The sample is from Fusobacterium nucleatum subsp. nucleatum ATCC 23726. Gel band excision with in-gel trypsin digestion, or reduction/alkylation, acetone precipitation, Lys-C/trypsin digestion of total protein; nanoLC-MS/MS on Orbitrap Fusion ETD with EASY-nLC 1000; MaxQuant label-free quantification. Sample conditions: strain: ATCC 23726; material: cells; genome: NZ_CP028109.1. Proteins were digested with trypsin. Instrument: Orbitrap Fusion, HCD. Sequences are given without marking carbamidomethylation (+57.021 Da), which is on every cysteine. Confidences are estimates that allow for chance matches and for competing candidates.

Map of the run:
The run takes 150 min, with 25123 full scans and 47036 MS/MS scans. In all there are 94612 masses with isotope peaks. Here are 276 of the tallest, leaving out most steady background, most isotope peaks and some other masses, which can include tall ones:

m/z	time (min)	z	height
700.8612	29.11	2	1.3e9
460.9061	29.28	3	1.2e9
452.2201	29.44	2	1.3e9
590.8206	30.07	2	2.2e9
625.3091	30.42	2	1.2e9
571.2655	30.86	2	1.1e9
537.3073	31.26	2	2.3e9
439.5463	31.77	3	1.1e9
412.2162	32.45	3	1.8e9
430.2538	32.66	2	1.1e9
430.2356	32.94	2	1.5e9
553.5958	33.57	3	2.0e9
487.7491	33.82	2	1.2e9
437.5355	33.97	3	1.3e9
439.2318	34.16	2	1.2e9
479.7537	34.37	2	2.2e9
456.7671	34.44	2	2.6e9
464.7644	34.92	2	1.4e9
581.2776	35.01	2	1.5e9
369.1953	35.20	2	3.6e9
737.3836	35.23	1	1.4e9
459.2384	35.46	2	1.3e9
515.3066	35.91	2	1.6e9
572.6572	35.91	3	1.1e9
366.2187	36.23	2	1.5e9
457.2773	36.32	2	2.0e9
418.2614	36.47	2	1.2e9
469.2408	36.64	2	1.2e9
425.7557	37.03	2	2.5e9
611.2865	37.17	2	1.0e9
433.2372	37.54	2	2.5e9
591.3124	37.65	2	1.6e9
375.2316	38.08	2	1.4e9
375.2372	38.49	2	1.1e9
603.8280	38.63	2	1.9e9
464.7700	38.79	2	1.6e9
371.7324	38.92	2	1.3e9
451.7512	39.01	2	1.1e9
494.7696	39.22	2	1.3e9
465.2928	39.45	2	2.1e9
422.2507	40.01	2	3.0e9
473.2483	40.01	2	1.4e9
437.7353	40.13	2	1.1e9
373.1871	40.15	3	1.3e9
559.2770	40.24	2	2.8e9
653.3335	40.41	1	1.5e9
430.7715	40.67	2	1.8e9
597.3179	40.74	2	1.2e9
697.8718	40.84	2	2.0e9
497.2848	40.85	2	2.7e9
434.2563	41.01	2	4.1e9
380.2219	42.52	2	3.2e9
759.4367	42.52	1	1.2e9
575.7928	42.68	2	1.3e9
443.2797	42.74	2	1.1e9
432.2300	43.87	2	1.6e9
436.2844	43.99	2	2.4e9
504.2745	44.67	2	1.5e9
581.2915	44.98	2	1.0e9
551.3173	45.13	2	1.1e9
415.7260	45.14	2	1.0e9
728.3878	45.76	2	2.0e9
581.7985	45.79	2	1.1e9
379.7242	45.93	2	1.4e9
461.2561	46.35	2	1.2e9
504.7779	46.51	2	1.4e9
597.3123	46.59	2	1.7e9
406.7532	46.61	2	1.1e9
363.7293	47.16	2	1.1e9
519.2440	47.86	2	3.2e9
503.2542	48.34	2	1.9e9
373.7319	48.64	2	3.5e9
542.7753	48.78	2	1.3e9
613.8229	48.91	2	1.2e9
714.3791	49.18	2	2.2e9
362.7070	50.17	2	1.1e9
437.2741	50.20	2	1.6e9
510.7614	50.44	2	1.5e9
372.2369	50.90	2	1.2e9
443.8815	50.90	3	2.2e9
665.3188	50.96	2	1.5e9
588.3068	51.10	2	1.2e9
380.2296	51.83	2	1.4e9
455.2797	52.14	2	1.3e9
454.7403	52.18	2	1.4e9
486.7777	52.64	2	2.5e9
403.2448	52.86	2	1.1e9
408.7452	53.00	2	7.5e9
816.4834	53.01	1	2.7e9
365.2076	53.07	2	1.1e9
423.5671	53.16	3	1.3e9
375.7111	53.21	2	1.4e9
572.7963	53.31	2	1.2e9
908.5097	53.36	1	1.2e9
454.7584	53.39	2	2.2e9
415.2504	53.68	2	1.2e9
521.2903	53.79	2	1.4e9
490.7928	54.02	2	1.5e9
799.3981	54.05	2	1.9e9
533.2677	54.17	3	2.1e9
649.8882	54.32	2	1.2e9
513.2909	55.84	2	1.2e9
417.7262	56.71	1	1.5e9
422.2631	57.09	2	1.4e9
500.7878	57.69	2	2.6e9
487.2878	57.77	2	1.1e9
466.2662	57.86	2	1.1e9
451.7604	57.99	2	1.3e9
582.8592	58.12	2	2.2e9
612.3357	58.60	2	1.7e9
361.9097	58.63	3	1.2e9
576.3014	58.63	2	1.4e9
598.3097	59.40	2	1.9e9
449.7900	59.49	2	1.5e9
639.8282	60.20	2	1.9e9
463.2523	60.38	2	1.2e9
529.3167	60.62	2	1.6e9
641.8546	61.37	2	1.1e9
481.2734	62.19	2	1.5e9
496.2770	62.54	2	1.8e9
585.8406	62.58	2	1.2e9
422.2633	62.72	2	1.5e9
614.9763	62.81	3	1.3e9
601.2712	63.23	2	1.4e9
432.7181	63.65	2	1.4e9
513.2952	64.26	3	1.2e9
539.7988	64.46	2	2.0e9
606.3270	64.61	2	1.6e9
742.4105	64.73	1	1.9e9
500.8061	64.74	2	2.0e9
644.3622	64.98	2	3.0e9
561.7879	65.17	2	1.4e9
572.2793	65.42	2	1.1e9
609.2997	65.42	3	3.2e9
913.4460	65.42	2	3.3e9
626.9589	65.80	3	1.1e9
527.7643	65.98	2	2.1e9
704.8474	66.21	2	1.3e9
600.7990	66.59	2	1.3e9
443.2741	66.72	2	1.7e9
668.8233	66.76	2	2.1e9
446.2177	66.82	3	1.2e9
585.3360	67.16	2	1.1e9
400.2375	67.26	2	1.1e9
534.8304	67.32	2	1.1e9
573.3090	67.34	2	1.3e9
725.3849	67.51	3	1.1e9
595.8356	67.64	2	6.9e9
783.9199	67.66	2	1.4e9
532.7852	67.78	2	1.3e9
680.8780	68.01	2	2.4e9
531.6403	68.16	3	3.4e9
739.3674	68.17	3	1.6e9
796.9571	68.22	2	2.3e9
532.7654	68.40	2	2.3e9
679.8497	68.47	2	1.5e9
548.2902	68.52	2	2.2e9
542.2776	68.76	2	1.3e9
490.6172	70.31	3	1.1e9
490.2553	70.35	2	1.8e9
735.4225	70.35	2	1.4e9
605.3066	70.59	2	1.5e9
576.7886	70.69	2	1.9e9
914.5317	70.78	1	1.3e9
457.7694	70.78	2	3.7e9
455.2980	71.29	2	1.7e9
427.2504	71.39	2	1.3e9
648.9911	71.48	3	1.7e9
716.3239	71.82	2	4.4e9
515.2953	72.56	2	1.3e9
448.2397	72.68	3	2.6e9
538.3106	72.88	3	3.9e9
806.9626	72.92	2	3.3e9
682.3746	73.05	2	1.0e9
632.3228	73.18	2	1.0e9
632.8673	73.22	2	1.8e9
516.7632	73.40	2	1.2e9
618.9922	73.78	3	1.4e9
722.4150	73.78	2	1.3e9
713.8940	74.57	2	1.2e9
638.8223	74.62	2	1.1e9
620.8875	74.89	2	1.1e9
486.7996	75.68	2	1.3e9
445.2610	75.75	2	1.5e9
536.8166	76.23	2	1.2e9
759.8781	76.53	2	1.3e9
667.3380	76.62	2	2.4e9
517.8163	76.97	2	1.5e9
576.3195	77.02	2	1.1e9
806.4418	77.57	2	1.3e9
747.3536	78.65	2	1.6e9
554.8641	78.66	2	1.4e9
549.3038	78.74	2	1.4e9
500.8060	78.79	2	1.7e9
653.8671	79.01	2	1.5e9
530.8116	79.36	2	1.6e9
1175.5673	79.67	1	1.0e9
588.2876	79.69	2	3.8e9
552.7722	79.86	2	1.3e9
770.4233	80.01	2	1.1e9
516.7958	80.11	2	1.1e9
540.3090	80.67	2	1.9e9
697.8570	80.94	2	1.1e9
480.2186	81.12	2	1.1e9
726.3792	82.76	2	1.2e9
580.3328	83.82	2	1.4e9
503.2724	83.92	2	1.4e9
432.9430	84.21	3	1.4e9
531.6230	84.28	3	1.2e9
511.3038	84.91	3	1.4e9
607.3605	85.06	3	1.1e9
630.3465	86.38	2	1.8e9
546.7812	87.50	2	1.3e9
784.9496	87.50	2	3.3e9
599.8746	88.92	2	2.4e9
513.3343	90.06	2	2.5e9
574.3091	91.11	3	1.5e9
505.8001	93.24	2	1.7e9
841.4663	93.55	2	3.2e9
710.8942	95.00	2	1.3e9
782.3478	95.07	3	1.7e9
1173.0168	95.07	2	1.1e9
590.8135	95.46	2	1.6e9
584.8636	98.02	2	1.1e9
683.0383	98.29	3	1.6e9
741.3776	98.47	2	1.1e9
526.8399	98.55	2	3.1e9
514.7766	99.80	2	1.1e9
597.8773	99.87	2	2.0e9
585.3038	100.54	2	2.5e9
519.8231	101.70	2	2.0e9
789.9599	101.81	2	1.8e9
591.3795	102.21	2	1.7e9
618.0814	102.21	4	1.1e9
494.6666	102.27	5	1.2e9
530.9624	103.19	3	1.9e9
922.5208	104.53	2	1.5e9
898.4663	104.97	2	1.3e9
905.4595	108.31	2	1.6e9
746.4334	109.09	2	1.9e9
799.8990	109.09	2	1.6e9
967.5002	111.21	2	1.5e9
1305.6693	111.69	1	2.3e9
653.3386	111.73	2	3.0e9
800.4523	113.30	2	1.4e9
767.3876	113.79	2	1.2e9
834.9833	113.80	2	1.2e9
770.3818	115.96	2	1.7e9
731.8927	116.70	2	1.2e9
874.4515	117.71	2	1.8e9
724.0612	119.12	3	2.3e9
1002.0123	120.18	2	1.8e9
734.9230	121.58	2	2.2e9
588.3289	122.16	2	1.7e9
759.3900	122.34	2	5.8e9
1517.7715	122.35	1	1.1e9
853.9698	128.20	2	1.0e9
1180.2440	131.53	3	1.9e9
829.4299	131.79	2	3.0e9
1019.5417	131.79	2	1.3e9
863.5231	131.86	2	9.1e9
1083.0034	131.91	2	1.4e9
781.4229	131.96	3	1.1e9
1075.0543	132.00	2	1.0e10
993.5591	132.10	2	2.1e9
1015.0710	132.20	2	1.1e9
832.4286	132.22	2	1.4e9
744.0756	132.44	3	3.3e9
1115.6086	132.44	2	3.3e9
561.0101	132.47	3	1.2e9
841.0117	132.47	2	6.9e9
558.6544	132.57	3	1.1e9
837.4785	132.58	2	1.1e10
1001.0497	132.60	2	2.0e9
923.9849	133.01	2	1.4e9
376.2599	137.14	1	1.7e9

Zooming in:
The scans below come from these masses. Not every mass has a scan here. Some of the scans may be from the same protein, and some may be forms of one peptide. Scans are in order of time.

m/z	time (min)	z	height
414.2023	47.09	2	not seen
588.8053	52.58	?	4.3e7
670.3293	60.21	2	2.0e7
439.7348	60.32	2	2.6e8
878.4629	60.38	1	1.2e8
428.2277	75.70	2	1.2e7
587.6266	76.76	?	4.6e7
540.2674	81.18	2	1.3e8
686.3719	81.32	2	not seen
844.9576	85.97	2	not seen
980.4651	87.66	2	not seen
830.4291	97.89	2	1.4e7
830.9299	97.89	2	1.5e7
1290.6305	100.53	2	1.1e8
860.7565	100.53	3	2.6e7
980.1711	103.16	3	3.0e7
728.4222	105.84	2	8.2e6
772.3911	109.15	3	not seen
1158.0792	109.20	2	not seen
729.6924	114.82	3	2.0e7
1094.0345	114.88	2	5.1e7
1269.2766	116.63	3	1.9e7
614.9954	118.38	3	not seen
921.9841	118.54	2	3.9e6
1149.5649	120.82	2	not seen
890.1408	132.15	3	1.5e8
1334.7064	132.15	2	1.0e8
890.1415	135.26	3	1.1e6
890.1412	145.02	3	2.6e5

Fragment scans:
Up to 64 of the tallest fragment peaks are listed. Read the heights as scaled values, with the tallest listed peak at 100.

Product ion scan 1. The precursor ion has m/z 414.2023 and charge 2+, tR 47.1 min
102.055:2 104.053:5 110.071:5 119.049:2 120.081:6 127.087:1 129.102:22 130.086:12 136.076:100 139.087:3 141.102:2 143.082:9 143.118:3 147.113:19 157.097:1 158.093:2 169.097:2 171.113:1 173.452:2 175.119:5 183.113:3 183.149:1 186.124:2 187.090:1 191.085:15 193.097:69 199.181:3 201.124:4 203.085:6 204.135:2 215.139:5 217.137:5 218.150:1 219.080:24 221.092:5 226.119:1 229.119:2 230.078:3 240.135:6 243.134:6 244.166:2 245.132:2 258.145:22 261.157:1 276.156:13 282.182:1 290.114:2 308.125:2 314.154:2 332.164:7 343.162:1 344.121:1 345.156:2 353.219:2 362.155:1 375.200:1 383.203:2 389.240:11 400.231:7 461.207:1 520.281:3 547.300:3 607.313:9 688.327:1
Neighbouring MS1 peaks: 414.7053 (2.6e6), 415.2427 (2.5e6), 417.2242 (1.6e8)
First choice: GYSMLEK
P(correct): 0.98
Also possible: none in contention
Source protein: asparaginase (ansB, D5RBI8)
Marked peaks: 102.06: immonium E; 104.05: immonium M; 129.10: y(1)-18; 130.09: y(1)-17; 136.08: immonium Y; 147.11: y(1); 191.09: internal-SM-28; 193.10: a(2); 215.14: internal-LE-28; 217.14: internal-ML-28; 219.08: internal-SM; 221.09: b(2); 243.13: internal-LE; 245.13: internal-ML; 258.15: y(2)-18; 276.16: y(2); 290.11: b(3)-18; 308.13: b(3); 314.15: internal-SML-18; 332.16: internal-SML; 389.24: y(3); 461.21: internal-SMLE; 520.28: y(4); 607.31: y(5)

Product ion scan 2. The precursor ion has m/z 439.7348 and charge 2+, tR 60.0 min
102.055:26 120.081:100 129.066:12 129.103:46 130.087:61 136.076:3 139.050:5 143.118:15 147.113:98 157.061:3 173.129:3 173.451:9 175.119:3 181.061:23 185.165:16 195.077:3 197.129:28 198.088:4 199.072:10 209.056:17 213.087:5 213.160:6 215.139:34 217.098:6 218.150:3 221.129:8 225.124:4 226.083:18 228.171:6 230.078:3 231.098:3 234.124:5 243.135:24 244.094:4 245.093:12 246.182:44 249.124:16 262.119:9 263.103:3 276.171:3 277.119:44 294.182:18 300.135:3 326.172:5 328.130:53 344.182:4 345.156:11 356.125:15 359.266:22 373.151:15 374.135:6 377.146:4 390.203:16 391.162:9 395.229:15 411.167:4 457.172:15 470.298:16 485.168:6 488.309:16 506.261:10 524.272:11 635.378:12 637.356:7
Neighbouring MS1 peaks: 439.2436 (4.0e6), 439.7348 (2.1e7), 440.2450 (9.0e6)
First choice: ENFELVK
P(correct): 0.99
Also possible: none in contention
Source protein: Electron transfer flavoprotein FAD-binding domain protein (etfA, D5REL1)
Marked peaks: 102.06: a(1); 120.08: immonium F; 129.10: y(1)-18; 130.09: y(1)-17; 147.11: y(1); 185.17: internal-LV-28; 213.16: internal-LV; 215.14: internal-EL-28; 225.12: internal-EL-18; 226.08: b(2)-18; 228.17: y(2)-18; 234.12: internal-NF-28; 243.14: internal-EL; 244.09: b(2); 246.18: y(2); 249.12: internal-FE-28; 262.12: internal-NF; 277.12: internal-FE; 359.27: y(3); 373.15: b(3)-18; 374.14: b(3)-17; 390.20: internal-FEL; 391.16: b(3); 470.30: y(4)-18; 488.31: y(4); 635.38: y(5)

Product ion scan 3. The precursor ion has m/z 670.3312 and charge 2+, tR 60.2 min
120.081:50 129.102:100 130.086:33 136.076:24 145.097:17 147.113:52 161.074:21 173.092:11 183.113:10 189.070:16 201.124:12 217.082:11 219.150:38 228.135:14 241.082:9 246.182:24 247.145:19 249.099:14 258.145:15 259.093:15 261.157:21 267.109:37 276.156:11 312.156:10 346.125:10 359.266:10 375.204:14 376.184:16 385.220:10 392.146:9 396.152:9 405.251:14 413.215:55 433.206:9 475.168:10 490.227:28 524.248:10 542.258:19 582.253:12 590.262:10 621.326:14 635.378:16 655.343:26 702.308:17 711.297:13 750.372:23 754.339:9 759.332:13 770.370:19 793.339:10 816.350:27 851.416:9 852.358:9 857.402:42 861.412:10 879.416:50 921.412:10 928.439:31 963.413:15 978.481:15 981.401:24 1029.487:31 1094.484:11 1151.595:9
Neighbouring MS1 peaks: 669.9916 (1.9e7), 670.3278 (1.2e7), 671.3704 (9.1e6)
Against scan 2, this peptide measures about 461.19 Da heavier. The peaks in common include that scan's y(1), y(2), y(3) and y(5). Moved by the same mass: that scan's b(3) to 852.36 (b(8) here).
First choice: GMGSKEN(deam)FELVK
P(correct): 0.99
Also possible: none in contention
Source protein: Electron transfer flavoprotein FAD-binding domain protein (etfA, D5REL1)
Marked peaks: 120.08: immonium F; 129.10: y(1)-18; 130.09: y(1)-17; 147.11: y(1); 161.07: a(2); 189.07: b(2); 246.18: y(2); 359.27: y(3); 392.15: internal-EN(deam)F; 590.26: b(6); 635.38: y(5); 852.36: b(8); 981.40: b(9); 1094.48: b(10); 1151.60: y(10)

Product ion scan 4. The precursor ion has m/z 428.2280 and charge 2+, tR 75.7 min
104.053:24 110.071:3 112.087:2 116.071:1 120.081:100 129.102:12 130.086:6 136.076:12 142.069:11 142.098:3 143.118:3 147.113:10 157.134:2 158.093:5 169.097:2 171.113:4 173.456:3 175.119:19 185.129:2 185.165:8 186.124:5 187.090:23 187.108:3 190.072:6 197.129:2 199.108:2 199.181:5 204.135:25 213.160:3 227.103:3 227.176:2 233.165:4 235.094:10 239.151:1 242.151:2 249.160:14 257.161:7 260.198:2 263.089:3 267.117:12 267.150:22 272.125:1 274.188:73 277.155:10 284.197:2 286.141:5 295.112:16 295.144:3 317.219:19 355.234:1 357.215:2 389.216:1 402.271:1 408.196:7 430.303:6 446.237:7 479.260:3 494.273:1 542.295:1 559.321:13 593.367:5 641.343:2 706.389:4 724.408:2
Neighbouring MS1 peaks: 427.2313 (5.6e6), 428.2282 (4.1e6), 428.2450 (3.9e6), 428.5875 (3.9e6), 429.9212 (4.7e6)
First choice: MMYLLGK
P(correct): 0.99
Also possible: none in contention
Source protein: asparaginase (ansB, D5RBI8)
Marked peaks: 104.05: immonium M; 129.10: y(1)-18; 130.09: y(1)-17; 136.08: immonium Y; 147.11: y(1); 186.12: y(2)-18; 187.11: y(2)-17; 204.14: y(2); 235.09: a(2); 263.09: b(2); 284.20: internal-LLG; 317.22: y(3); 408.20: internal-MYL; 430.30: y(4); 593.37: y(5); 724.41: y(6)
Further peaks fit a co-eluting peptide: FFIGDVR/2 at m/z 427.23, with 175.12: y(1); 274.19: y(2); 295.14: b(2); 389.22: y(3); 446.24: y(4); 559.32: y(5); 706.39: y(6)

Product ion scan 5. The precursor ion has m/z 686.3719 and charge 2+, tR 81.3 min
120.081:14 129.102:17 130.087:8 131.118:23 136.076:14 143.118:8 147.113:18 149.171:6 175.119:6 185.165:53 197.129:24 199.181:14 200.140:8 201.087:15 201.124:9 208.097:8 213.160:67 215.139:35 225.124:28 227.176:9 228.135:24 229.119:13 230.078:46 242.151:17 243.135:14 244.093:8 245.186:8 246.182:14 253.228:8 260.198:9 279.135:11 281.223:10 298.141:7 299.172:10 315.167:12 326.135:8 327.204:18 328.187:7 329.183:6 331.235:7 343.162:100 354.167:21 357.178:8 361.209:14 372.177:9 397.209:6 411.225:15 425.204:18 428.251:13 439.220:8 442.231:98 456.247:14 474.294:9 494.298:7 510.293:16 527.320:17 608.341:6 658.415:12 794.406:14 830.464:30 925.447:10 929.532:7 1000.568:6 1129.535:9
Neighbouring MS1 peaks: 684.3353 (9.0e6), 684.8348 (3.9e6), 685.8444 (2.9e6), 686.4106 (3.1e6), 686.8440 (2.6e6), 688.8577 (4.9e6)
First choice: ELEAVGN(deam)ALIDVK
P(correct): 0.98
Also possible: none in contention
Source protein: Electron transfer flavoprotein FAD-binding domain protein (etfA, D5REL1)
Marked peaks: 129.10: y(1)-18; 130.09: y(1)-17; 147.11: y(1); 215.14: a(2); 225.12: b(2)-18; 228.14: internal-AVG; 243.14: b(2); 244.09: internal-GN(deam)A; 246.18: y(2); 328.19: internal-IDV; 343.16: internal-AVGN(deam); 354.17: b(3)-18; 357.18: internal-EAVG; 361.21: y(3); 372.18: b(3); 425.20: b(4)-18; 474.29: y(4); 658.42: y(6); 830.46: y(8); 929.53: y(9); 1000.57: y(10)

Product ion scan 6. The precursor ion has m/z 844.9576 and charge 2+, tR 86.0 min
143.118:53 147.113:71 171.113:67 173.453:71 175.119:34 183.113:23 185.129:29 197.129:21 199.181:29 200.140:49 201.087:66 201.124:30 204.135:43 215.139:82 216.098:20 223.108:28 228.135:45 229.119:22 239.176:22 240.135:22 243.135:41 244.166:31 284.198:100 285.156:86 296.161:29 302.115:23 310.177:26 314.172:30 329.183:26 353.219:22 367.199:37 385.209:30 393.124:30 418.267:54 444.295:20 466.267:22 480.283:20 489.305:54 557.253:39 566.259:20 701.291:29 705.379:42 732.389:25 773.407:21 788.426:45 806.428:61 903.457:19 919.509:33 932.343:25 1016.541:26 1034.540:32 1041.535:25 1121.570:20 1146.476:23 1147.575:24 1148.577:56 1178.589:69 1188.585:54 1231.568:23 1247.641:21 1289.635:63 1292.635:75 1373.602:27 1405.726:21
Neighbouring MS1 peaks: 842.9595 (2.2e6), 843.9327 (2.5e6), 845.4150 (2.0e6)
First choice: LGIINGSDITSEAGLTK
P(correct): 0.99
Also possible: none in contention
Source protein: asparaginase (ansB, D5RBI8)
Marked peaks: 143.12: a(2); 147.11: y(1); 171.11: b(2); 284.20: b(3); 285.16: internal-ING; 418.27: y(4); 489.31: y(5); 705.38: y(7); 806.43: y(8); 919.51: y(9); 1034.54: y(10); 1121.57: y(11); 1178.59: y(12); 1292.64: y(13); 1405.73: y(14)

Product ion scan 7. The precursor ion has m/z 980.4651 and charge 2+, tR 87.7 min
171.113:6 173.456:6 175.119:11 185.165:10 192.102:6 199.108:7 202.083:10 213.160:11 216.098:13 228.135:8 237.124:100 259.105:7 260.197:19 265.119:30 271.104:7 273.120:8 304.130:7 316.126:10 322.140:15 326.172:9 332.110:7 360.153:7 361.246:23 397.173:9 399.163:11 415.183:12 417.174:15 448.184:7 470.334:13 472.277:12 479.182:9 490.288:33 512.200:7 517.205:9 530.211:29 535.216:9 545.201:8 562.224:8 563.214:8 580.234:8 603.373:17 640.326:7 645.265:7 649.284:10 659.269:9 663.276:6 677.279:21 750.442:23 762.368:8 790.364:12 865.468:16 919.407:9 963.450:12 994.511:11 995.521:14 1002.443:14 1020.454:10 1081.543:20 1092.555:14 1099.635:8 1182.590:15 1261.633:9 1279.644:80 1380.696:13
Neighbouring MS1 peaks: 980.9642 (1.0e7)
First choice: TYGSGNTPTSEDFIETLK
P(correct): 0.99
Also possible: none in contention
Source protein: asparaginase (ansB, D5RBI8)
Marked peaks: 171.11: internal-TP-28; 199.11: internal-TP; 202.08: internal-GSG; 216.10: internal-NT; 237.12: a(2); 259.11: internal-SGN; 260.20: y(2); 265.12: b(2); 273.12: internal-GNT; 304.13: b(3)-18; 316.13: internal-GSGN; 322.14: b(3); 332.11: internal-SED; 360.15: internal-SGNT; 361.25: y(3); 415.18: internal-PTSE; 448.18: b(5)-18; 472.28: y(4)-18; 490.29: y(4); 530.21: internal-PTSED; 562.22: b(6)-18; 563.21: b(6)-17; 580.23: b(6); 603.37: y(5); 640.33: y(11)^2+; 663.28: b(7)-18; 677.28: internal-PTSEDF; 750.44: y(6); 865.47: y(7); 994.51: y(8); 1081.54: y(9); 1182.59: y(10); 1261.63: y(11)-18; 1279.64: y(11); 1380.70: y(12)

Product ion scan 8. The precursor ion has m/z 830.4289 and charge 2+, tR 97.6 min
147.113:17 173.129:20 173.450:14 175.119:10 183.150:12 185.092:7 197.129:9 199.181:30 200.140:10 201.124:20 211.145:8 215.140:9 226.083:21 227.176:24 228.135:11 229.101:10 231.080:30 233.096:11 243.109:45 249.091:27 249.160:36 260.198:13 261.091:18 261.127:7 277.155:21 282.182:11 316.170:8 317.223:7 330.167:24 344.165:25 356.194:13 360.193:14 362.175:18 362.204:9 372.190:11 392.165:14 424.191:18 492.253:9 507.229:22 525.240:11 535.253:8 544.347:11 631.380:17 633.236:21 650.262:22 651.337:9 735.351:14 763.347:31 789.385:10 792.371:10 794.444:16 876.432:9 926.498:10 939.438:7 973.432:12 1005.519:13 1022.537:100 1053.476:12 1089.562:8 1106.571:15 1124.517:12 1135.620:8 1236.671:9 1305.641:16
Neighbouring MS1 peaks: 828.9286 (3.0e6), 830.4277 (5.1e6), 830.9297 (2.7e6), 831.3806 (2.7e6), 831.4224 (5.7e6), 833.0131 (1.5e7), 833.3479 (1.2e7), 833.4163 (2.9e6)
First choice: YLM(ox)TLPMYSGNILK
P(correct): 0.99
Also possible: none in contention
Source protein: Electron transfer flavoprotein FAD-binding domain protein (etfA, D5REL1)
Marked peaks: 147.11: y(1); 249.16: a(2); 260.20: y(2); 277.16: b(2); 344.17: internal-LM(ox)T-18; 360.19: b(3)-64; 362.18: internal-LM(ox)T; 372.19: internal-SGNI; 392.17: internal-PMY; 424.19: b(3); 507.23: b(4)-18; 525.24: b(4); 544.35: y(5); 631.38: y(6); 650.26: internal-PMYSGN; 794.44: y(7); 1005.52: y(9)-17; 1022.54: y(9); 1135.62: y(10); 1236.67: y(11)
Further peaks fit a co-eluting peptide: NQISEYFKDEFLK/2 at m/z 830.91, with 243.11: b(2); 356.19: b(3); 651.34: y(5); 926.50: y(7); 1089.56: y(8); 1305.64: y(10)

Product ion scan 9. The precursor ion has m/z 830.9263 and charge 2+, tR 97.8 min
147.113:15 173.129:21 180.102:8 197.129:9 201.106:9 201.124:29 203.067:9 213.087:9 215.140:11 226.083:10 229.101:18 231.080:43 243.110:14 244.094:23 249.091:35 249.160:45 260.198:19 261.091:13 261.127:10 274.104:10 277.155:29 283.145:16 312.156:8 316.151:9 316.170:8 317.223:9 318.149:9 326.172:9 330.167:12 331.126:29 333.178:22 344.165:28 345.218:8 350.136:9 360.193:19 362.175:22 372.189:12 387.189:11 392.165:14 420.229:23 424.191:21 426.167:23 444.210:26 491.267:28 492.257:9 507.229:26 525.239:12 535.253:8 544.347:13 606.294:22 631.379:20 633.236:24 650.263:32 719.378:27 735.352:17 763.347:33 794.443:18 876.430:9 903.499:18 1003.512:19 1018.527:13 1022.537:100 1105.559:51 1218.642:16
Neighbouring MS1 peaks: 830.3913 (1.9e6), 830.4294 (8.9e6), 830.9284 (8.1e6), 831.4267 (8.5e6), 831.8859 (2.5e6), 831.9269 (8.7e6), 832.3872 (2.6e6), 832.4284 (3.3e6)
First choice: YLM(ox)TLPMYSGNILK as its M+1 isotope
P(correct): 0.99
Also possible: none in contention
Source protein: Electron transfer flavoprotein FAD-binding domain protein (etfA, D5REL1)
Marked peaks: 147.11: y(1); 249.16: a(2); 260.20: y(2); 277.16: b(2); 344.17: internal-LM(ox)T-18; 360.19: b(3)-64; 362.18: internal-LM(ox)T; 372.19: internal-SGNI; 392.17: internal-PMY; 424.19: b(3); 507.23: b(4)-18; 525.24: b(4); 544.35: y(5); 631.38: y(6); 650.26: internal-PMYSGN; 794.44: y(7); 1022.54: y(9)

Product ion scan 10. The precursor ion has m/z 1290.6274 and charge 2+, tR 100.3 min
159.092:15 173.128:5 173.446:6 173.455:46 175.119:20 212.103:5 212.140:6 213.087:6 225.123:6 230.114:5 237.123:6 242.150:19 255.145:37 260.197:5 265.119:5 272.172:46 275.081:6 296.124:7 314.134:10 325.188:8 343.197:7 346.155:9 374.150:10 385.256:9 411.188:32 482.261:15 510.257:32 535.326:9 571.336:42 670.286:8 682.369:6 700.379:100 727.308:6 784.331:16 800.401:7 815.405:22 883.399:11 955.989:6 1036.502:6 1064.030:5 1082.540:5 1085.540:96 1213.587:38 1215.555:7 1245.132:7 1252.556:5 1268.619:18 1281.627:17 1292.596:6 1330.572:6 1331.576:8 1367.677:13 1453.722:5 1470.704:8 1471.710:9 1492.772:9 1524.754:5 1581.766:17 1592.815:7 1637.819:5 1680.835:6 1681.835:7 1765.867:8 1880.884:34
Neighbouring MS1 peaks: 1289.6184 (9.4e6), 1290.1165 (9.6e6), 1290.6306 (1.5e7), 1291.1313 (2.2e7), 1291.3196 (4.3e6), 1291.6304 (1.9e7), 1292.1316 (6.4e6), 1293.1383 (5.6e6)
First choice: (pyro)-QLADVCGGVVGATRPATEDEWIPR
P(correct): 0.99
Also possible: none in contention
Source protein: Electron transfer flavoprotein FAD-binding domain protein (etfA, D5REL1)
Marked peaks: 159.09: immonium W; 175.12: y(1); 212.10: internal-GAT-18; 225.12: b(2); 230.11: internal-GAT; 255.15: y(2)-17; 272.17: y(2); 275.08: internal-CGG; 374.15: internal-VCGG; 385.26: y(3); 411.19: b(4); 482.26: a(5); 510.26: b(5); 571.34: y(4); 670.29: b(6); 682.37: y(5)-18; 700.38: y(5); 727.31: b(7); 784.33: b(8); 815.41: y(6); 883.40: b(9); 955.99: y(18)^2+; 1085.54: y(20)^2+; 1213.59: y(10); 1281.63: precursor-18^2+; 1367.68: b(14); 1524.75: y(13)-17; 1581.77: y(14)-17; 1680.84: y(15)-17; 1681.84: y(15)-17 13C; 1765.87: b(18); 1880.88: b(19)

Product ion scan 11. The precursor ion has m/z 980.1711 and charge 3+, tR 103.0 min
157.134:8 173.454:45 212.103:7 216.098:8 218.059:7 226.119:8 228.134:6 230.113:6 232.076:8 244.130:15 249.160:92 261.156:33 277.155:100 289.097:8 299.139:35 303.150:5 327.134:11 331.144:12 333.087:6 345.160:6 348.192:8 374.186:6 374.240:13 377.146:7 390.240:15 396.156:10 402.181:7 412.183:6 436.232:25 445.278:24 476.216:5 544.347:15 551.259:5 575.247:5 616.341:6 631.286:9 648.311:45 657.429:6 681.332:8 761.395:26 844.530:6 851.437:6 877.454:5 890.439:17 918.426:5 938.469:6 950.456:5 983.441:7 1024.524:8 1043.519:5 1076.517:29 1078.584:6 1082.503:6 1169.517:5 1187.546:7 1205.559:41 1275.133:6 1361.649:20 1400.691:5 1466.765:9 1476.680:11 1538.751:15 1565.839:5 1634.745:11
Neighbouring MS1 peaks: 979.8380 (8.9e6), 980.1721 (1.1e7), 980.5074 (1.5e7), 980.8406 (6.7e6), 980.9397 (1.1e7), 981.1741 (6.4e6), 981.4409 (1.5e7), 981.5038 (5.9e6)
First choice: LYIACGISGATQHVSGIMGSNYIVAINK as its M+1 isotope
P(correct): 0.85
Also possible: none in contention
Source protein: Electron transfer flavoprotein FAD-binding domain protein (etfA, D5REL1)
Marked peaks: 212.10: internal-GAT-18; 216.10: internal-SGA; 230.11: internal-GAT; 244.13: y(2)-17; 249.16: a(2); 261.16: y(2); 277.16: b(2); 289.10: internal-ACG; 331.14: internal-CGI; 345.16: internal-IAC; 348.19: internal-YIA; 374.24: y(3); 390.24: b(3); 402.18: internal-IACG; 445.28: y(4); 544.35: y(5); 657.43: y(6); 950.46: b(19)-17^2+; 1078.58: y(10); 1466.77: y(14); 1565.84: y(15)

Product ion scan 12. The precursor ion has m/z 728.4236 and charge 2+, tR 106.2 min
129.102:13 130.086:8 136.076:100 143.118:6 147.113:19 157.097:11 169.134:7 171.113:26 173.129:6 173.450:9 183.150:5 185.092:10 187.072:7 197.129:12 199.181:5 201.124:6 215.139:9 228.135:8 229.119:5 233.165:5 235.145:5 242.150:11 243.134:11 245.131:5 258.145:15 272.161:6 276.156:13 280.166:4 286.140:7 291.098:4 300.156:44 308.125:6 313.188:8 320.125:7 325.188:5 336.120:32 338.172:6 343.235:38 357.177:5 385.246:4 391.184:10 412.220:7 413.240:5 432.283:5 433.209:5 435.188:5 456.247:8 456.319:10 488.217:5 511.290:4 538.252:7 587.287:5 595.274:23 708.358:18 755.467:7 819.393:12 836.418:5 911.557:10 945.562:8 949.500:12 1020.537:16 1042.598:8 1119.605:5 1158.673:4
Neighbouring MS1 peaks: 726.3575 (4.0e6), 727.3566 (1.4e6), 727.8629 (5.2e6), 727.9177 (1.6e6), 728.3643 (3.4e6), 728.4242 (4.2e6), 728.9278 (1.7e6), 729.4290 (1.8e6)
First choice: IGEIMGVAVEIPVK as its M+1 isotope
P(correct): 0.90
Also possible: none in contention
Source protein: Ion-translocating oxidoreductase complex subunit B (rnfB, D5RF75)
Marked peaks: 129.10: y(1)-18; 130.09: y(1)-17; 143.12: a(2); 147.11: y(1); 171.11: b(2); 228.14: internal-GVA; 272.16: a(3); 300.16: b(3); 343.24: y(3); 385.25: a(4); 413.24: b(4); 456.32: y(4); 755.47: y(7); 911.56: y(9); 1042.60: y(10)

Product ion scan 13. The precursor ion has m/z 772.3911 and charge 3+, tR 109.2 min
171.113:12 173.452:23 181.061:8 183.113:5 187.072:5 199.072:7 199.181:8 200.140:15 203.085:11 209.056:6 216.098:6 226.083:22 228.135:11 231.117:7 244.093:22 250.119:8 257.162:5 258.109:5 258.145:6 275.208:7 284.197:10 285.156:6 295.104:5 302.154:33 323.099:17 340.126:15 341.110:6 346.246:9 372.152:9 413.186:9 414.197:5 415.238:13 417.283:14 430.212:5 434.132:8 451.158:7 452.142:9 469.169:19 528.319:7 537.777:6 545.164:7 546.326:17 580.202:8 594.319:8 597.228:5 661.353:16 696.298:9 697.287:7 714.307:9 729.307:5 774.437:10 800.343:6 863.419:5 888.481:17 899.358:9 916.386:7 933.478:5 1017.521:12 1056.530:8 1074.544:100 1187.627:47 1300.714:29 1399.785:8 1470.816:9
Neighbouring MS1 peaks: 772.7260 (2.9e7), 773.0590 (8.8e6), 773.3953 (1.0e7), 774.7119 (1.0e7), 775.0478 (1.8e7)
First choice: ENNEQVMAVLIGENLDEAAKK
P(correct): 0.99
Also possible: none in contention
Source protein: Electron transfer flavoprotein FAD-binding domain protein (etfA, D5REL1)
Marked peaks: 171.11: internal-AV; 187.07: internal-GE; 200.14: internal-AK; 203.09: internal-MA; 216.10: a(2); 226.08: b(2)-18; 228.14: internal-QV; 231.12: internal-VM; 244.09: b(2); 258.11: internal-EQ; 275.21: y(2); 284.20: internal-AVL; 302.15: internal-VMA; 340.13: b(3)-18; 341.11: b(3)-17; 346.25: y(3); 372.15: internal-NEQ; 414.20: internal-IGEN; 415.24: internal-MAVL; 417.28: y(4); 430.21: internal-QVMA; 469.17: b(4)-18; 528.32: y(5)-18; 537.78: y(10)^2+; 546.33: y(5); 594.32: y(11)^2+; 597.23: b(5)-18; 661.35: y(6); 696.30: b(6)-18; 697.29: b(6)-17; 714.31: b(6); 774.44: y(7); 888.48: y(8); 899.36: b(8)-17; 916.39: b(8); 1017.52: y(9); 1056.53: y(10)-18; 1074.54: y(10); 1187.63: y(11); 1300.71: y(12); 1399.79: y(13); 1470.82: y(14)

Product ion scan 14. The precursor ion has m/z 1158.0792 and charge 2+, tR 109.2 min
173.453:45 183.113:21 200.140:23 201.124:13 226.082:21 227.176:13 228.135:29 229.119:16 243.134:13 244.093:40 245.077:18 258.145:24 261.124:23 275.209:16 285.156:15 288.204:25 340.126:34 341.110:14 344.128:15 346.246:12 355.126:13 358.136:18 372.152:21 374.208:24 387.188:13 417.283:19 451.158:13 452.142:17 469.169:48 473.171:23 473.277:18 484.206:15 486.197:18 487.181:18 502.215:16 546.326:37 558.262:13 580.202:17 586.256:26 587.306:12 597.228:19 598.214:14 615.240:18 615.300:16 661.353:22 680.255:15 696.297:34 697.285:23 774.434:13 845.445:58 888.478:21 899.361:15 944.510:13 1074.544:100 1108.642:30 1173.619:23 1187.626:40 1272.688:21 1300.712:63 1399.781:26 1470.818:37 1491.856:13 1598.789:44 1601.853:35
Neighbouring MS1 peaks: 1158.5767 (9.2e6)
The same neutral mass as scan 13, in a different charge state and at about the same time. The peaks in common include scan 13's y(6), y(7), y(8), y(10), y(11), y(12), y(13) and y(14).
First choice: ENNEQVMAVLIGENLDEAAKK
P(correct): 0.99
Also possible: none in contention
Source protein: Electron transfer flavoprotein FAD-binding domain protein (etfA, D5REL1)
Marked peaks: 200.14: internal-AK; 201.12: internal-LD-28; 226.08: b(2)-18; 227.18: internal-LI; 228.14: internal-QV; 229.12: internal-LD; 244.09: b(2); 245.08: internal-DE; 275.21: y(2); 340.13: b(3)-18; 341.11: b(3)-17; 346.25: y(3); 358.14: b(3); 372.15: internal-NEQ; 417.28: y(4); 469.17: b(4)-18; 486.20: internal-NNEQ; 487.18: b(4); 546.33: y(5); 597.23: b(5)-18; 598.21: b(5)-17; 615.24: b(5); 661.35: y(6); 696.30: b(6)-18; 697.29: b(6)-17; 774.43: y(7); 888.48: y(8); 899.36: b(8)-17; 1074.54: y(10); 1187.63: y(11); 1300.71: y(12); 1399.78: y(13); 1470.82: y(14); 1601.85: y(15)

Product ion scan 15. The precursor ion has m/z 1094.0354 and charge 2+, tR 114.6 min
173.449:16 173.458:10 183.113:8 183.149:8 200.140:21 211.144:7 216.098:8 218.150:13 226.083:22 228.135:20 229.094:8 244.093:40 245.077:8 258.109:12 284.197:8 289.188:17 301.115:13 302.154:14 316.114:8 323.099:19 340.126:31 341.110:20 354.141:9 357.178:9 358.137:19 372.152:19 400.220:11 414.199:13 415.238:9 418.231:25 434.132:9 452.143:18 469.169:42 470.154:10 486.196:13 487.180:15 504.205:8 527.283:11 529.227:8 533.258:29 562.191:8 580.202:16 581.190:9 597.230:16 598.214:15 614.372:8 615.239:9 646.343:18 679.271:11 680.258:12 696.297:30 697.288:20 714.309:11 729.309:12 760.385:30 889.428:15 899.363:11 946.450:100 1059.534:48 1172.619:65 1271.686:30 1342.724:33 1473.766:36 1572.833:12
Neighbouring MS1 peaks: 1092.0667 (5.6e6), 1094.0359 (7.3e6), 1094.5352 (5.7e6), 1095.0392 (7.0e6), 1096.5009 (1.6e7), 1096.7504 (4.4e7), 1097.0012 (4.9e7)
Compared with scan 14, this peptide measures about 128.09 Da lighter. Recurring here: scan 14's b(2), b(3), b(4) and b(5). Shifted by that mass: scan 14's y(4) to 289.19 (y(3) here), y(5) to 418.23 (y(4) here), y(6) to 533.26 (y(5) here), y(7) to 646.34 (y(6) here), y(8) to 760.39 (y(7) here).
First choice: ENNEQVMAVLIGENLDEAAK
P(correct): 0.99
Also possible: none in contention
Source protein: Electron transfer flavoprotein FAD-binding domain protein (etfA, D5REL1)
Marked peaks: 200.14: y(2)-18; 216.10: a(2); 218.15: y(2); 226.08: b(2)-18; 228.14: internal-QV; 229.09: internal-NN; 244.09: b(2); 245.08: internal-DE; 258.11: internal-EQ; 284.20: internal-AVL; 289.19: y(3); 301.12: internal-GEN; 302.15: internal-VMA; 316.11: internal-DEA; 340.13: b(3)-18; 341.11: b(3)-17; 354.14: internal-NEQ-18; 357.18: internal-EQV; 358.14: b(3); 372.15: internal-NEQ; 400.22: y(4)-18; 414.20: internal-IGEN; 415.24: internal-MAVL; 418.23: y(4); 469.17: b(4)-18; 470.15: b(4)-17; 486.20: internal-NNEQ; 487.18: b(4); 533.26: y(5); 597.23: b(5)-18; 598.21: b(5)-17; 615.24: b(5); 646.34: y(6); 696.30: b(6)-18; 714.31: b(6); 760.39: y(7); 889.43: y(8); 899.36: b(8)-17; 946.45: y(9); 1059.53: y(10); 1172.62: y(11); 1271.69: y(12); 1342.72: y(13); 1473.77: y(14); 1572.83: y(15)

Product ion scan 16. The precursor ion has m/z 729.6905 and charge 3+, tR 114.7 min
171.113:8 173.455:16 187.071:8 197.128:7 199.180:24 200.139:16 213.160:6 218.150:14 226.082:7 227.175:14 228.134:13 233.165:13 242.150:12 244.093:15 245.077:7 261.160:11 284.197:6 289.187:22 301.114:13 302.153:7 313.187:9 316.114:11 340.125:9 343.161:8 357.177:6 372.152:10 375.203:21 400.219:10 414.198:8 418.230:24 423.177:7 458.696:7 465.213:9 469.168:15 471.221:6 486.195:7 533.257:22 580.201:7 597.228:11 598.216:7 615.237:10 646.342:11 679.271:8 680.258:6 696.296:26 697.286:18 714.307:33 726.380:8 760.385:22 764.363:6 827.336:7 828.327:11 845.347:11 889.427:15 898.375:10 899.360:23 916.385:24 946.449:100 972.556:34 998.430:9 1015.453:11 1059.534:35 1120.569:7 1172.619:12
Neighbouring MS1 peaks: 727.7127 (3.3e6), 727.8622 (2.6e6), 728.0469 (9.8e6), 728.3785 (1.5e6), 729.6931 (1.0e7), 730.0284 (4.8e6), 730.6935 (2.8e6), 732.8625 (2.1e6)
Same neutral mass as scan 15, at another charge and at about the same time. Shared peaks include that scan's y(4), y(5), y(6), y(7), y(8), y(9), y(10) and y(11).
First choice: ENNEQVMAVLIGENLDEAAK
P(correct): 0.99
Also possible: none in contention
Source protein: Electron transfer flavoprotein FAD-binding domain protein (etfA, D5REL1)
Marked peaks: 171.11: internal-AV; 187.07: internal-GE; 199.18: internal-LI-28; 200.14: y(2)-18; 213.16: internal-VL; 218.15: y(2); 226.08: b(2)-18; 227.18: internal-LI; 228.13: internal-QV; 244.09: b(2); 245.08: internal-DE; 284.20: internal-AVL; 289.19: y(3); 301.11: internal-GEN; 302.15: internal-VMA; 316.11: internal-DEA; 340.13: b(3)-18; 343.16: internal-NLD; 357.18: internal-EQV; 372.15: internal-NEQ; 400.22: y(4)-18; 414.20: internal-IGEN; 418.23: y(4); 465.21: y(9)-17^2+; 469.17: b(4)-18; 471.22: internal-NEQV; 486.20: internal-NNEQ; 533.26: y(5); 597.23: b(5)-18; 598.22: b(5)-17; 615.24: b(5); 646.34: y(6); 696.30: b(6)-18; 697.29: b(6)-17; 714.31: b(6); 760.39: y(7); 827.34: b(7)-18; 828.33: b(7)-17; 845.35: b(7); 889.43: y(8); 898.38: b(8)-18; 899.36: b(8)-17; 916.39: b(8); 946.45: y(9); 998.43: b(9)-17; 1015.45: b(9); 1059.53: y(10); 1172.62: y(11)

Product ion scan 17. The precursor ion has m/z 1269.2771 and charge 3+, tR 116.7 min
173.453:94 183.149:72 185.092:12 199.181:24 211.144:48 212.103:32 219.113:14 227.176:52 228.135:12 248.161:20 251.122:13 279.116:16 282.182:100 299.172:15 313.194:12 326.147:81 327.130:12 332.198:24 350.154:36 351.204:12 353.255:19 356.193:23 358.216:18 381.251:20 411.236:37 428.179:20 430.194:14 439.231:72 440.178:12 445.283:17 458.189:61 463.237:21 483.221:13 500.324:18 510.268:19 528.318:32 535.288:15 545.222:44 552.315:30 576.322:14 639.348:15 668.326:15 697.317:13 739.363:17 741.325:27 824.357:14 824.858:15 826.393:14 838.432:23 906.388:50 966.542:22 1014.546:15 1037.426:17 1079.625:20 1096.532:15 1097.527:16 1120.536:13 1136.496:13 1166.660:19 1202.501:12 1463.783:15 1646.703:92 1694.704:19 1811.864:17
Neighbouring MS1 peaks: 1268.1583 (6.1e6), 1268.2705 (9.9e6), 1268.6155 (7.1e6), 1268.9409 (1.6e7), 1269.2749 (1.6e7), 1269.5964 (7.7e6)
First choice: none found

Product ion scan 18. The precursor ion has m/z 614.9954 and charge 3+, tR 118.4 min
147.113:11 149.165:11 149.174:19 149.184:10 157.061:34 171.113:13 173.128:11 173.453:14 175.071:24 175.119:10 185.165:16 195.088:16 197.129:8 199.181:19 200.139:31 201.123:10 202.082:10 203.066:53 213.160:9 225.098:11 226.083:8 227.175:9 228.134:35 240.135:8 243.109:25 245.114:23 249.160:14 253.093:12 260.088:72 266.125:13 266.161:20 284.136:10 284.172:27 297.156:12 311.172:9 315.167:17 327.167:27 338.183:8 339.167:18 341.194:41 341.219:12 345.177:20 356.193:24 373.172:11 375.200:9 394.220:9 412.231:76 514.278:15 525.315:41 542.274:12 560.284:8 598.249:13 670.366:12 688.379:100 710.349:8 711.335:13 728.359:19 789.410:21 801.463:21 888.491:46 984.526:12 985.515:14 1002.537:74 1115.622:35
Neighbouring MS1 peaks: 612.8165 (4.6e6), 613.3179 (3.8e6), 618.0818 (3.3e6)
First choice: SDGLQNLINSIYIAGHK
P(correct): 0.99
Also possible: none in contention
Source protein: asparaginase (ansB, D5RBI8)
Marked peaks: 147.11: y(1); 171.11: internal-GL; 173.13: internal-SI-28; 175.07: a(2); 195.09: internal-GH; 199.18: internal-LI-28; 200.14: internal-NL-28; 201.12: internal-SI; 202.08: internal-NS; 203.07: b(2); 227.18: internal-LI; 228.13: internal-NL; 243.11: internal-QN; 260.09: b(3); 266.13: internal-AGH; 266.16: y(2)-18; 284.17: y(2); 297.16: internal-INS-18; 315.17: internal-INS; 341.19: y(3); 341.22: internal-NLI; 345.18: a(4); 356.19: internal-LQN; 373.17: b(4); 394.22: y(4)-18; 412.23: y(4); 525.32: y(5); 598.25: b(6)-17; 688.38: y(6); 710.35: b(7)-18; 711.34: b(7)-17; 728.36: b(7); 801.46: y(7); 888.49: y(8); 984.53: y(9)-18; 985.52: y(9)-17; 1002.54: y(9); 1115.62: y(10)

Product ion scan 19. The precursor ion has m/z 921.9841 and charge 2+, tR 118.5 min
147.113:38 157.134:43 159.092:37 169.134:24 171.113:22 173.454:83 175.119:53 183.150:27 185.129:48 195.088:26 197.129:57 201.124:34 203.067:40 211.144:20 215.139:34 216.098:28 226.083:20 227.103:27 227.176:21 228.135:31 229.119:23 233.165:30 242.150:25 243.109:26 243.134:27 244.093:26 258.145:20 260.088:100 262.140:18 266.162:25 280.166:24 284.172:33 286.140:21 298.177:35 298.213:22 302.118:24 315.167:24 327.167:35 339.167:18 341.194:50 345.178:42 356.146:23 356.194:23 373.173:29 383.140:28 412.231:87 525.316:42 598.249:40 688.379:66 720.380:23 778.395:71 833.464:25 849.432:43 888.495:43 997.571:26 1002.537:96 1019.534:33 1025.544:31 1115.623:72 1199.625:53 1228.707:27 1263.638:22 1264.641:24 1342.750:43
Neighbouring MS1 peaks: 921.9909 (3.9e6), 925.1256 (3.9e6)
The same neutral mass as scan 18, at another charge and at about the same time. Shared peaks include scan 18's y(2), y(3), y(4), y(5), y(6), y(8), y(9) and y(10).
First choice: SDGLQNLINSIYIAGHK
P(correct): 0.90
Also possible: none in contention
Source protein: asparaginase (ansB, D5RBI8)
Marked peaks: 147.11: y(1); 203.07: b(2); 242.15: internal-IAG; 260.09: b(3); 266.16: y(2)-18; 284.17: y(2); 286.14: internal-DGL; 315.17: internal-INS; 341.19: y(3); 345.18: a(4); 356.19: internal-LQN; 373.17: b(4); 412.23: y(4); 525.32: y(5); 598.25: b(6)-17; 688.38: y(6); 888.50: y(8); 1002.54: y(9); 1115.62: y(10); 1228.71: y(11); 1342.75: y(12)

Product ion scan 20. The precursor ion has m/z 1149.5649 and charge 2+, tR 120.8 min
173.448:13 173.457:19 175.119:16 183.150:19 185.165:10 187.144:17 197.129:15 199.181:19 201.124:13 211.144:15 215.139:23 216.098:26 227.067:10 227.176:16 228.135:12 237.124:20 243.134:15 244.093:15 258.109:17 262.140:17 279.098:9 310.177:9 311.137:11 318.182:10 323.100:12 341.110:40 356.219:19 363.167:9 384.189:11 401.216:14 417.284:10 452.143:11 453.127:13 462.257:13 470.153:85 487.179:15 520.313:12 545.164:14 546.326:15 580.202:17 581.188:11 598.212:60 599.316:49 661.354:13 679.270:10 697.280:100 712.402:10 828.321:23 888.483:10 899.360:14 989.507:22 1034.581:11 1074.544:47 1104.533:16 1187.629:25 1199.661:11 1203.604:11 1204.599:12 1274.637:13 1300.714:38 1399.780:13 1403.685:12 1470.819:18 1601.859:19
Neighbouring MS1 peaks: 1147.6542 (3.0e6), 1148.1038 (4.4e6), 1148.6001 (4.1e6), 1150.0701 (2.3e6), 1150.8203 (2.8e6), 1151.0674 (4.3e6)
Relative to scan 14, this peptide measures about 17.03 Da lighter. The peaks in common include that scan's y(6), y(8), y(10), y(11), y(12), y(13), y(14) and y(15). Moved by the same mass: scan 14's b(3) to 341.11, b(4) to 470.15, b(5) to 598.21.
First choice: ENN(-nh3)EQVMAVLIGENLDEAAKK
P(correct): 0.60
Also possible: EN(-nh3)NEQVMAVLIGENLDEAAKK (0.15)
Source protein: Electron transfer flavoprotein FAD-binding domain protein (etfA, D5REL1), if the peptide is right
Marked peaks (top candidate): 199.18: internal-LI-28; 216.10: a(2); 227.07: b(2)-17; 227.18: internal-LI; 228.14: internal-QV; 244.09: b(2); 258.11: internal-EQ; 323.10: b(3)-18; 341.11: b(3); 417.28: y(4); 452.14: b(4)-18; 453.13: b(4)-17; 470.15: b(4); 546.33: y(5); 580.20: b(5)-18; 581.19: b(5)-17; 598.21: b(5); 661.35: y(6); 679.27: b(6)-18; 697.28: b(6); 828.32: b(7); 888.48: y(8); 899.36: b(8); 1074.54: y(10); 1187.63: y(11); 1300.71: y(12); 1399.78: y(13); 1470.82: y(14); 1601.86: y(15)

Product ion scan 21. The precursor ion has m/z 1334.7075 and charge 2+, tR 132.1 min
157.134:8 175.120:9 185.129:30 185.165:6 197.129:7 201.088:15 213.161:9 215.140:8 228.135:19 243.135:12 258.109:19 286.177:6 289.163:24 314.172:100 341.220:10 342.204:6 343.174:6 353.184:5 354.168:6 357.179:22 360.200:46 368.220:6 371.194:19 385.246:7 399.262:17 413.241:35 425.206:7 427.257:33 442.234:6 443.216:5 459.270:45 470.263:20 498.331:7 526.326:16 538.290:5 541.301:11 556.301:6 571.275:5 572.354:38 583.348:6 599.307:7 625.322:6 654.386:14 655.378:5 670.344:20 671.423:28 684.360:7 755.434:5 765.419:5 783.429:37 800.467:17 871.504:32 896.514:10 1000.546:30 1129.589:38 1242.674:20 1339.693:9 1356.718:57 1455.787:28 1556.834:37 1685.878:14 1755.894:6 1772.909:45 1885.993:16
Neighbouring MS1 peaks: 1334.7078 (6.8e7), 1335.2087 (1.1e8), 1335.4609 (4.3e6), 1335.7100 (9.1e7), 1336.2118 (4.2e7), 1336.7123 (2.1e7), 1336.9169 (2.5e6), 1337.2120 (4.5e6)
First choice: IAEIVQEISETVNLEEAEVIVAGGR
P(correct): 0.99
Also possible: none in contention
Source protein: Electron transfer flavoprotein FAD-binding domain protein (etfA, D5REL1)
Marked peaks: 157.13: a(2); 175.12: y(1); 185.13: b(2); 185.17: internal-IV-28; 201.09: internal-AE; 213.16: internal-IV; 215.14: internal-EI-28; 228.14: internal-VQ; 243.14: internal-EI; 258.11: internal-QE; 286.18: a(3); 289.16: y(3); 314.17: b(3); 341.22: internal-IVQ; 342.20: internal-EIV; 343.17: y(4)-17; 353.18: internal-QEI-18; 357.18: internal-VQE; 360.20: y(4); 371.19: internal-QEI; 399.26: a(4); 413.24: internal-AEIV; 427.26: b(4); 443.22: internal-LEEA; 459.27: y(5); 470.26: internal-EIVQ; 498.33: a(5); 526.33: b(5); 572.35: y(6); 654.39: b(6); 670.34: y(13)-17^2+; 671.42: y(7); 755.43: a(7); 765.42: b(7)-18; 783.43: b(7); 800.47: y(8); 871.50: y(9); 896.51: b(8); 1000.55: y(10); 1129.59: y(11); 1242.67: y(12); 1339.69: y(13)-17; 1356.72: y(13); 1455.79: y(14); 1556.83: y(15); 1685.88: y(16); 1755.89: y(17)-17; 1772.91: y(17); 1885.99: y(18)

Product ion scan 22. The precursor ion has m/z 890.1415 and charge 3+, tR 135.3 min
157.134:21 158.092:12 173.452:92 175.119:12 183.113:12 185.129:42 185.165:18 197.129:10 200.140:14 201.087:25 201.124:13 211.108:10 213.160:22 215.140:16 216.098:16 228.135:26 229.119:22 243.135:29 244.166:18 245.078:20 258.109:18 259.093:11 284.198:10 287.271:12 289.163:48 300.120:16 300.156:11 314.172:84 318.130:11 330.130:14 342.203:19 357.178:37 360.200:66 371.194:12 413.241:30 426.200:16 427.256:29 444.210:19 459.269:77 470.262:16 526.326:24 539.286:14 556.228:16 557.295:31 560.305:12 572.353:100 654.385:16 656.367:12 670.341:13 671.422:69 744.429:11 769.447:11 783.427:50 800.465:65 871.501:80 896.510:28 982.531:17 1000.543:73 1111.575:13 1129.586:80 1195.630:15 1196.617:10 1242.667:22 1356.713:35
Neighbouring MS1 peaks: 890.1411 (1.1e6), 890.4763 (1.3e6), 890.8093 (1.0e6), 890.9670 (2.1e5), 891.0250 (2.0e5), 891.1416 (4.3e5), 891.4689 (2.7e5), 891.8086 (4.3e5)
Same neutral mass as scan 21, at another charge, but 3 min later. Recurring here: that scan's y(6), y(7), y(8), y(9), y(10), y(11), y(12) and y(13).
First choice: IAEIVQEISETVNLEEAEVIVAGGR
P(correct): 0.99
Also possible: none in contention
Source protein: Electron transfer flavoprotein FAD-binding domain protein (etfA, D5REL1)
Marked peaks: 157.13: a(2); 158.09: y(1)-17; 175.12: y(1); 183.11: internal-IS-18; 185.13: b(2); 185.17: internal-IV-28; 200.14: internal-VQ-28; 201.09: internal-AE; 201.12: internal-IS; 211.11: internal-EV-18; 213.16: internal-IV; 215.14: internal-EI-28; 228.14: internal-VQ; 229.12: internal-EV; 243.14: internal-EI; 258.11: internal-QE; 259.09: internal-EE; 284.20: internal-IVA; 289.16: y(3); 300.12: internal-SET-18; 300.16: internal-AEV; 314.17: b(3); 318.13: internal-SET; 330.13: internal-EEA; 342.20: internal-EIV; 357.18: internal-VQE; 360.20: y(4); 371.19: internal-QEI; 413.24: internal-AEIV; 427.26: b(4); 444.21: internal-ETVN; 459.27: y(5); 470.26: internal-EIVQ; 526.33: b(5); 572.35: y(6); 654.39: b(6); 671.42: y(7); 783.43: b(7); 800.47: y(8); 871.50: y(9); 896.51: b(8); 982.53: y(10)-18; 1000.54: y(10); 1111.58: y(11)-18; 1129.59: y(11); 1195.63: b(11)-18; 1196.62: b(11)-17; 1242.67: y(12); 1356.71: y(13)

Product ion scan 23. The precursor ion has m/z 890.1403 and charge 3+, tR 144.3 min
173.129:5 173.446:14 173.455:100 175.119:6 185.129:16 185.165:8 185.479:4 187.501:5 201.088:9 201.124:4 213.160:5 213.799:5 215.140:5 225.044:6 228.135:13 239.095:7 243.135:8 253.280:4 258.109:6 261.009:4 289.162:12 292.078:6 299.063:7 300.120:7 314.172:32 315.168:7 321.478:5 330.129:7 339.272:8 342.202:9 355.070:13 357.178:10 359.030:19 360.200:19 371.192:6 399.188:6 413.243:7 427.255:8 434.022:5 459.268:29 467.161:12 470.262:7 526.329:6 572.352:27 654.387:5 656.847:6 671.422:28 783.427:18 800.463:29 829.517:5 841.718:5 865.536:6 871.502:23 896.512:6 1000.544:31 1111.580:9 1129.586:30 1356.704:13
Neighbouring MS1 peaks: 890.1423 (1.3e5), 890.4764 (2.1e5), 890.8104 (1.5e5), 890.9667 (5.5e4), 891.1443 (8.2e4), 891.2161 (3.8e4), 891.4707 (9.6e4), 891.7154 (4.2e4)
Same neutral mass as scan 21, at another charge, but 12 min later. Shared peaks include that scan's y(5), y(6), y(7), y(8), y(9), y(10), y(11) and y(13).
First choice: IAEIVQEISETVNLEEAEVIVAGGR
P(correct): 0.99
Also possible: none in contention
Source protein: Electron transfer flavoprotein FAD-binding domain protein (etfA, D5REL1)
Marked peaks: 173.13: internal-IS-28; 175.12: y(1); 185.13: b(2); 185.17: internal-IV-28; 201.09: internal-AE; 201.12: internal-IS; 213.16: internal-IV; 215.14: internal-EI-28; 228.14: internal-VQ; 243.14: internal-EI; 258.11: internal-QE; 289.16: y(3); 314.17: b(3); 315.17: internal-TVN; 330.13: internal-EEA; 342.20: internal-EIV; 357.18: internal-VQE; 360.20: y(4); 371.19: internal-QEI; 413.24: internal-AEIV; 427.26: b(4); 459.27: y(5); 470.26: internal-EIVQ; 526.33: b(5); 572.35: y(6); 654.39: b(6); 671.42: y(7); 783.43: b(7); 800.46: y(8); 871.50: y(9); 896.51: b(8); 1000.54: y(10); 1111.58: y(11)-18; 1129.59: y(11); 1356.70: y(13)

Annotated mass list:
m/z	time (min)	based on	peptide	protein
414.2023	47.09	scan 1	GYSMLEK	ansB
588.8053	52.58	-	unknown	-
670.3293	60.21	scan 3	GMGSKEN(deam)FELVK	etfA
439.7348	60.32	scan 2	ENFELVK	etfA
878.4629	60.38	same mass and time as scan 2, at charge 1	ENFELVK	etfA
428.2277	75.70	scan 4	MMYLLGK	ansB
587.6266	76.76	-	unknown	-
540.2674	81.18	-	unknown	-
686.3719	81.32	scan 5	ELEAVGN(deam)ALIDVK	etfA
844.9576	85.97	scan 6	LGIINGSDITSEAGLTK	ansB
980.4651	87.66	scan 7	TYGSGNTPTSEDFIETLK	ansB
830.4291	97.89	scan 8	YLM(ox)TLPMYSGNILK	etfA
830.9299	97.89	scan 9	YLM(ox)TLPMYSGNILK as its M+1 isotope	etfA
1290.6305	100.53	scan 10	(pyro)-QLADVCGGVVGATRPATEDEWIPR	etfA
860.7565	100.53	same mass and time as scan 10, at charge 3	(pyro)-QLADVCGGVVGATRPATEDEWIPR	etfA
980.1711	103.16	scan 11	LYIACGISGATQHVSGIMGSNYIVAINK as its M+1 isotope	etfA
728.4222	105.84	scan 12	IGEIMGVAVEIPVK as its M+1 isotope	rnfB
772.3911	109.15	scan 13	ENNEQVMAVLIGENLDEAAKK	etfA
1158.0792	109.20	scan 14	ENNEQVMAVLIGENLDEAAKK	etfA
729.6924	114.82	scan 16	ENNEQVMAVLIGENLDEAAK	etfA
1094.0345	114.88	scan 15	ENNEQVMAVLIGENLDEAAK	etfA
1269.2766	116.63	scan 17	unknown	-
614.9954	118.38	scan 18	SDGLQNLINSIYIAGHK	ansB
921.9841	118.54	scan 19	SDGLQNLINSIYIAGHK	ansB
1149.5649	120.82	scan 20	ENN(-nh3)EQVMAVLIGENLDEAAKK (uncertain)	etfA, if the peptide is right
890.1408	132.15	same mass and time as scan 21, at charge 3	IAEIVQEISETVNLEEAEVIVAGGR	etfA
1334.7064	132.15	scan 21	IAEIVQEISETVNLEEAEVIVAGGR	etfA
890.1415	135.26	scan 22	IAEIVQEISETVNLEEAEVIVAGGR	etfA
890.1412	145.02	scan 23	IAEIVQEISETVNLEEAEVIVAGGR	etfA

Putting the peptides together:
- Scans 1, 4, 6, 7, 18 and 19: 5 peptides of asparaginase (ansB, D5RBI8). These scans cover residues 33-39, 119-135, 241-258 and 292-315 of its 336 residues.
- Scans 2, 3, 5, 8, 9, 10, 11, 13, 14, 15, 16, 21, 22 and 23: 9 peptides of Electron transfer flavoprotein FAD-binding domain protein (etfA, D5REL1). These scans cover residues 33-53, 71-83, 128-141, 187-247 and 262-289 of its 323 residues. Scan 20 may belong here too.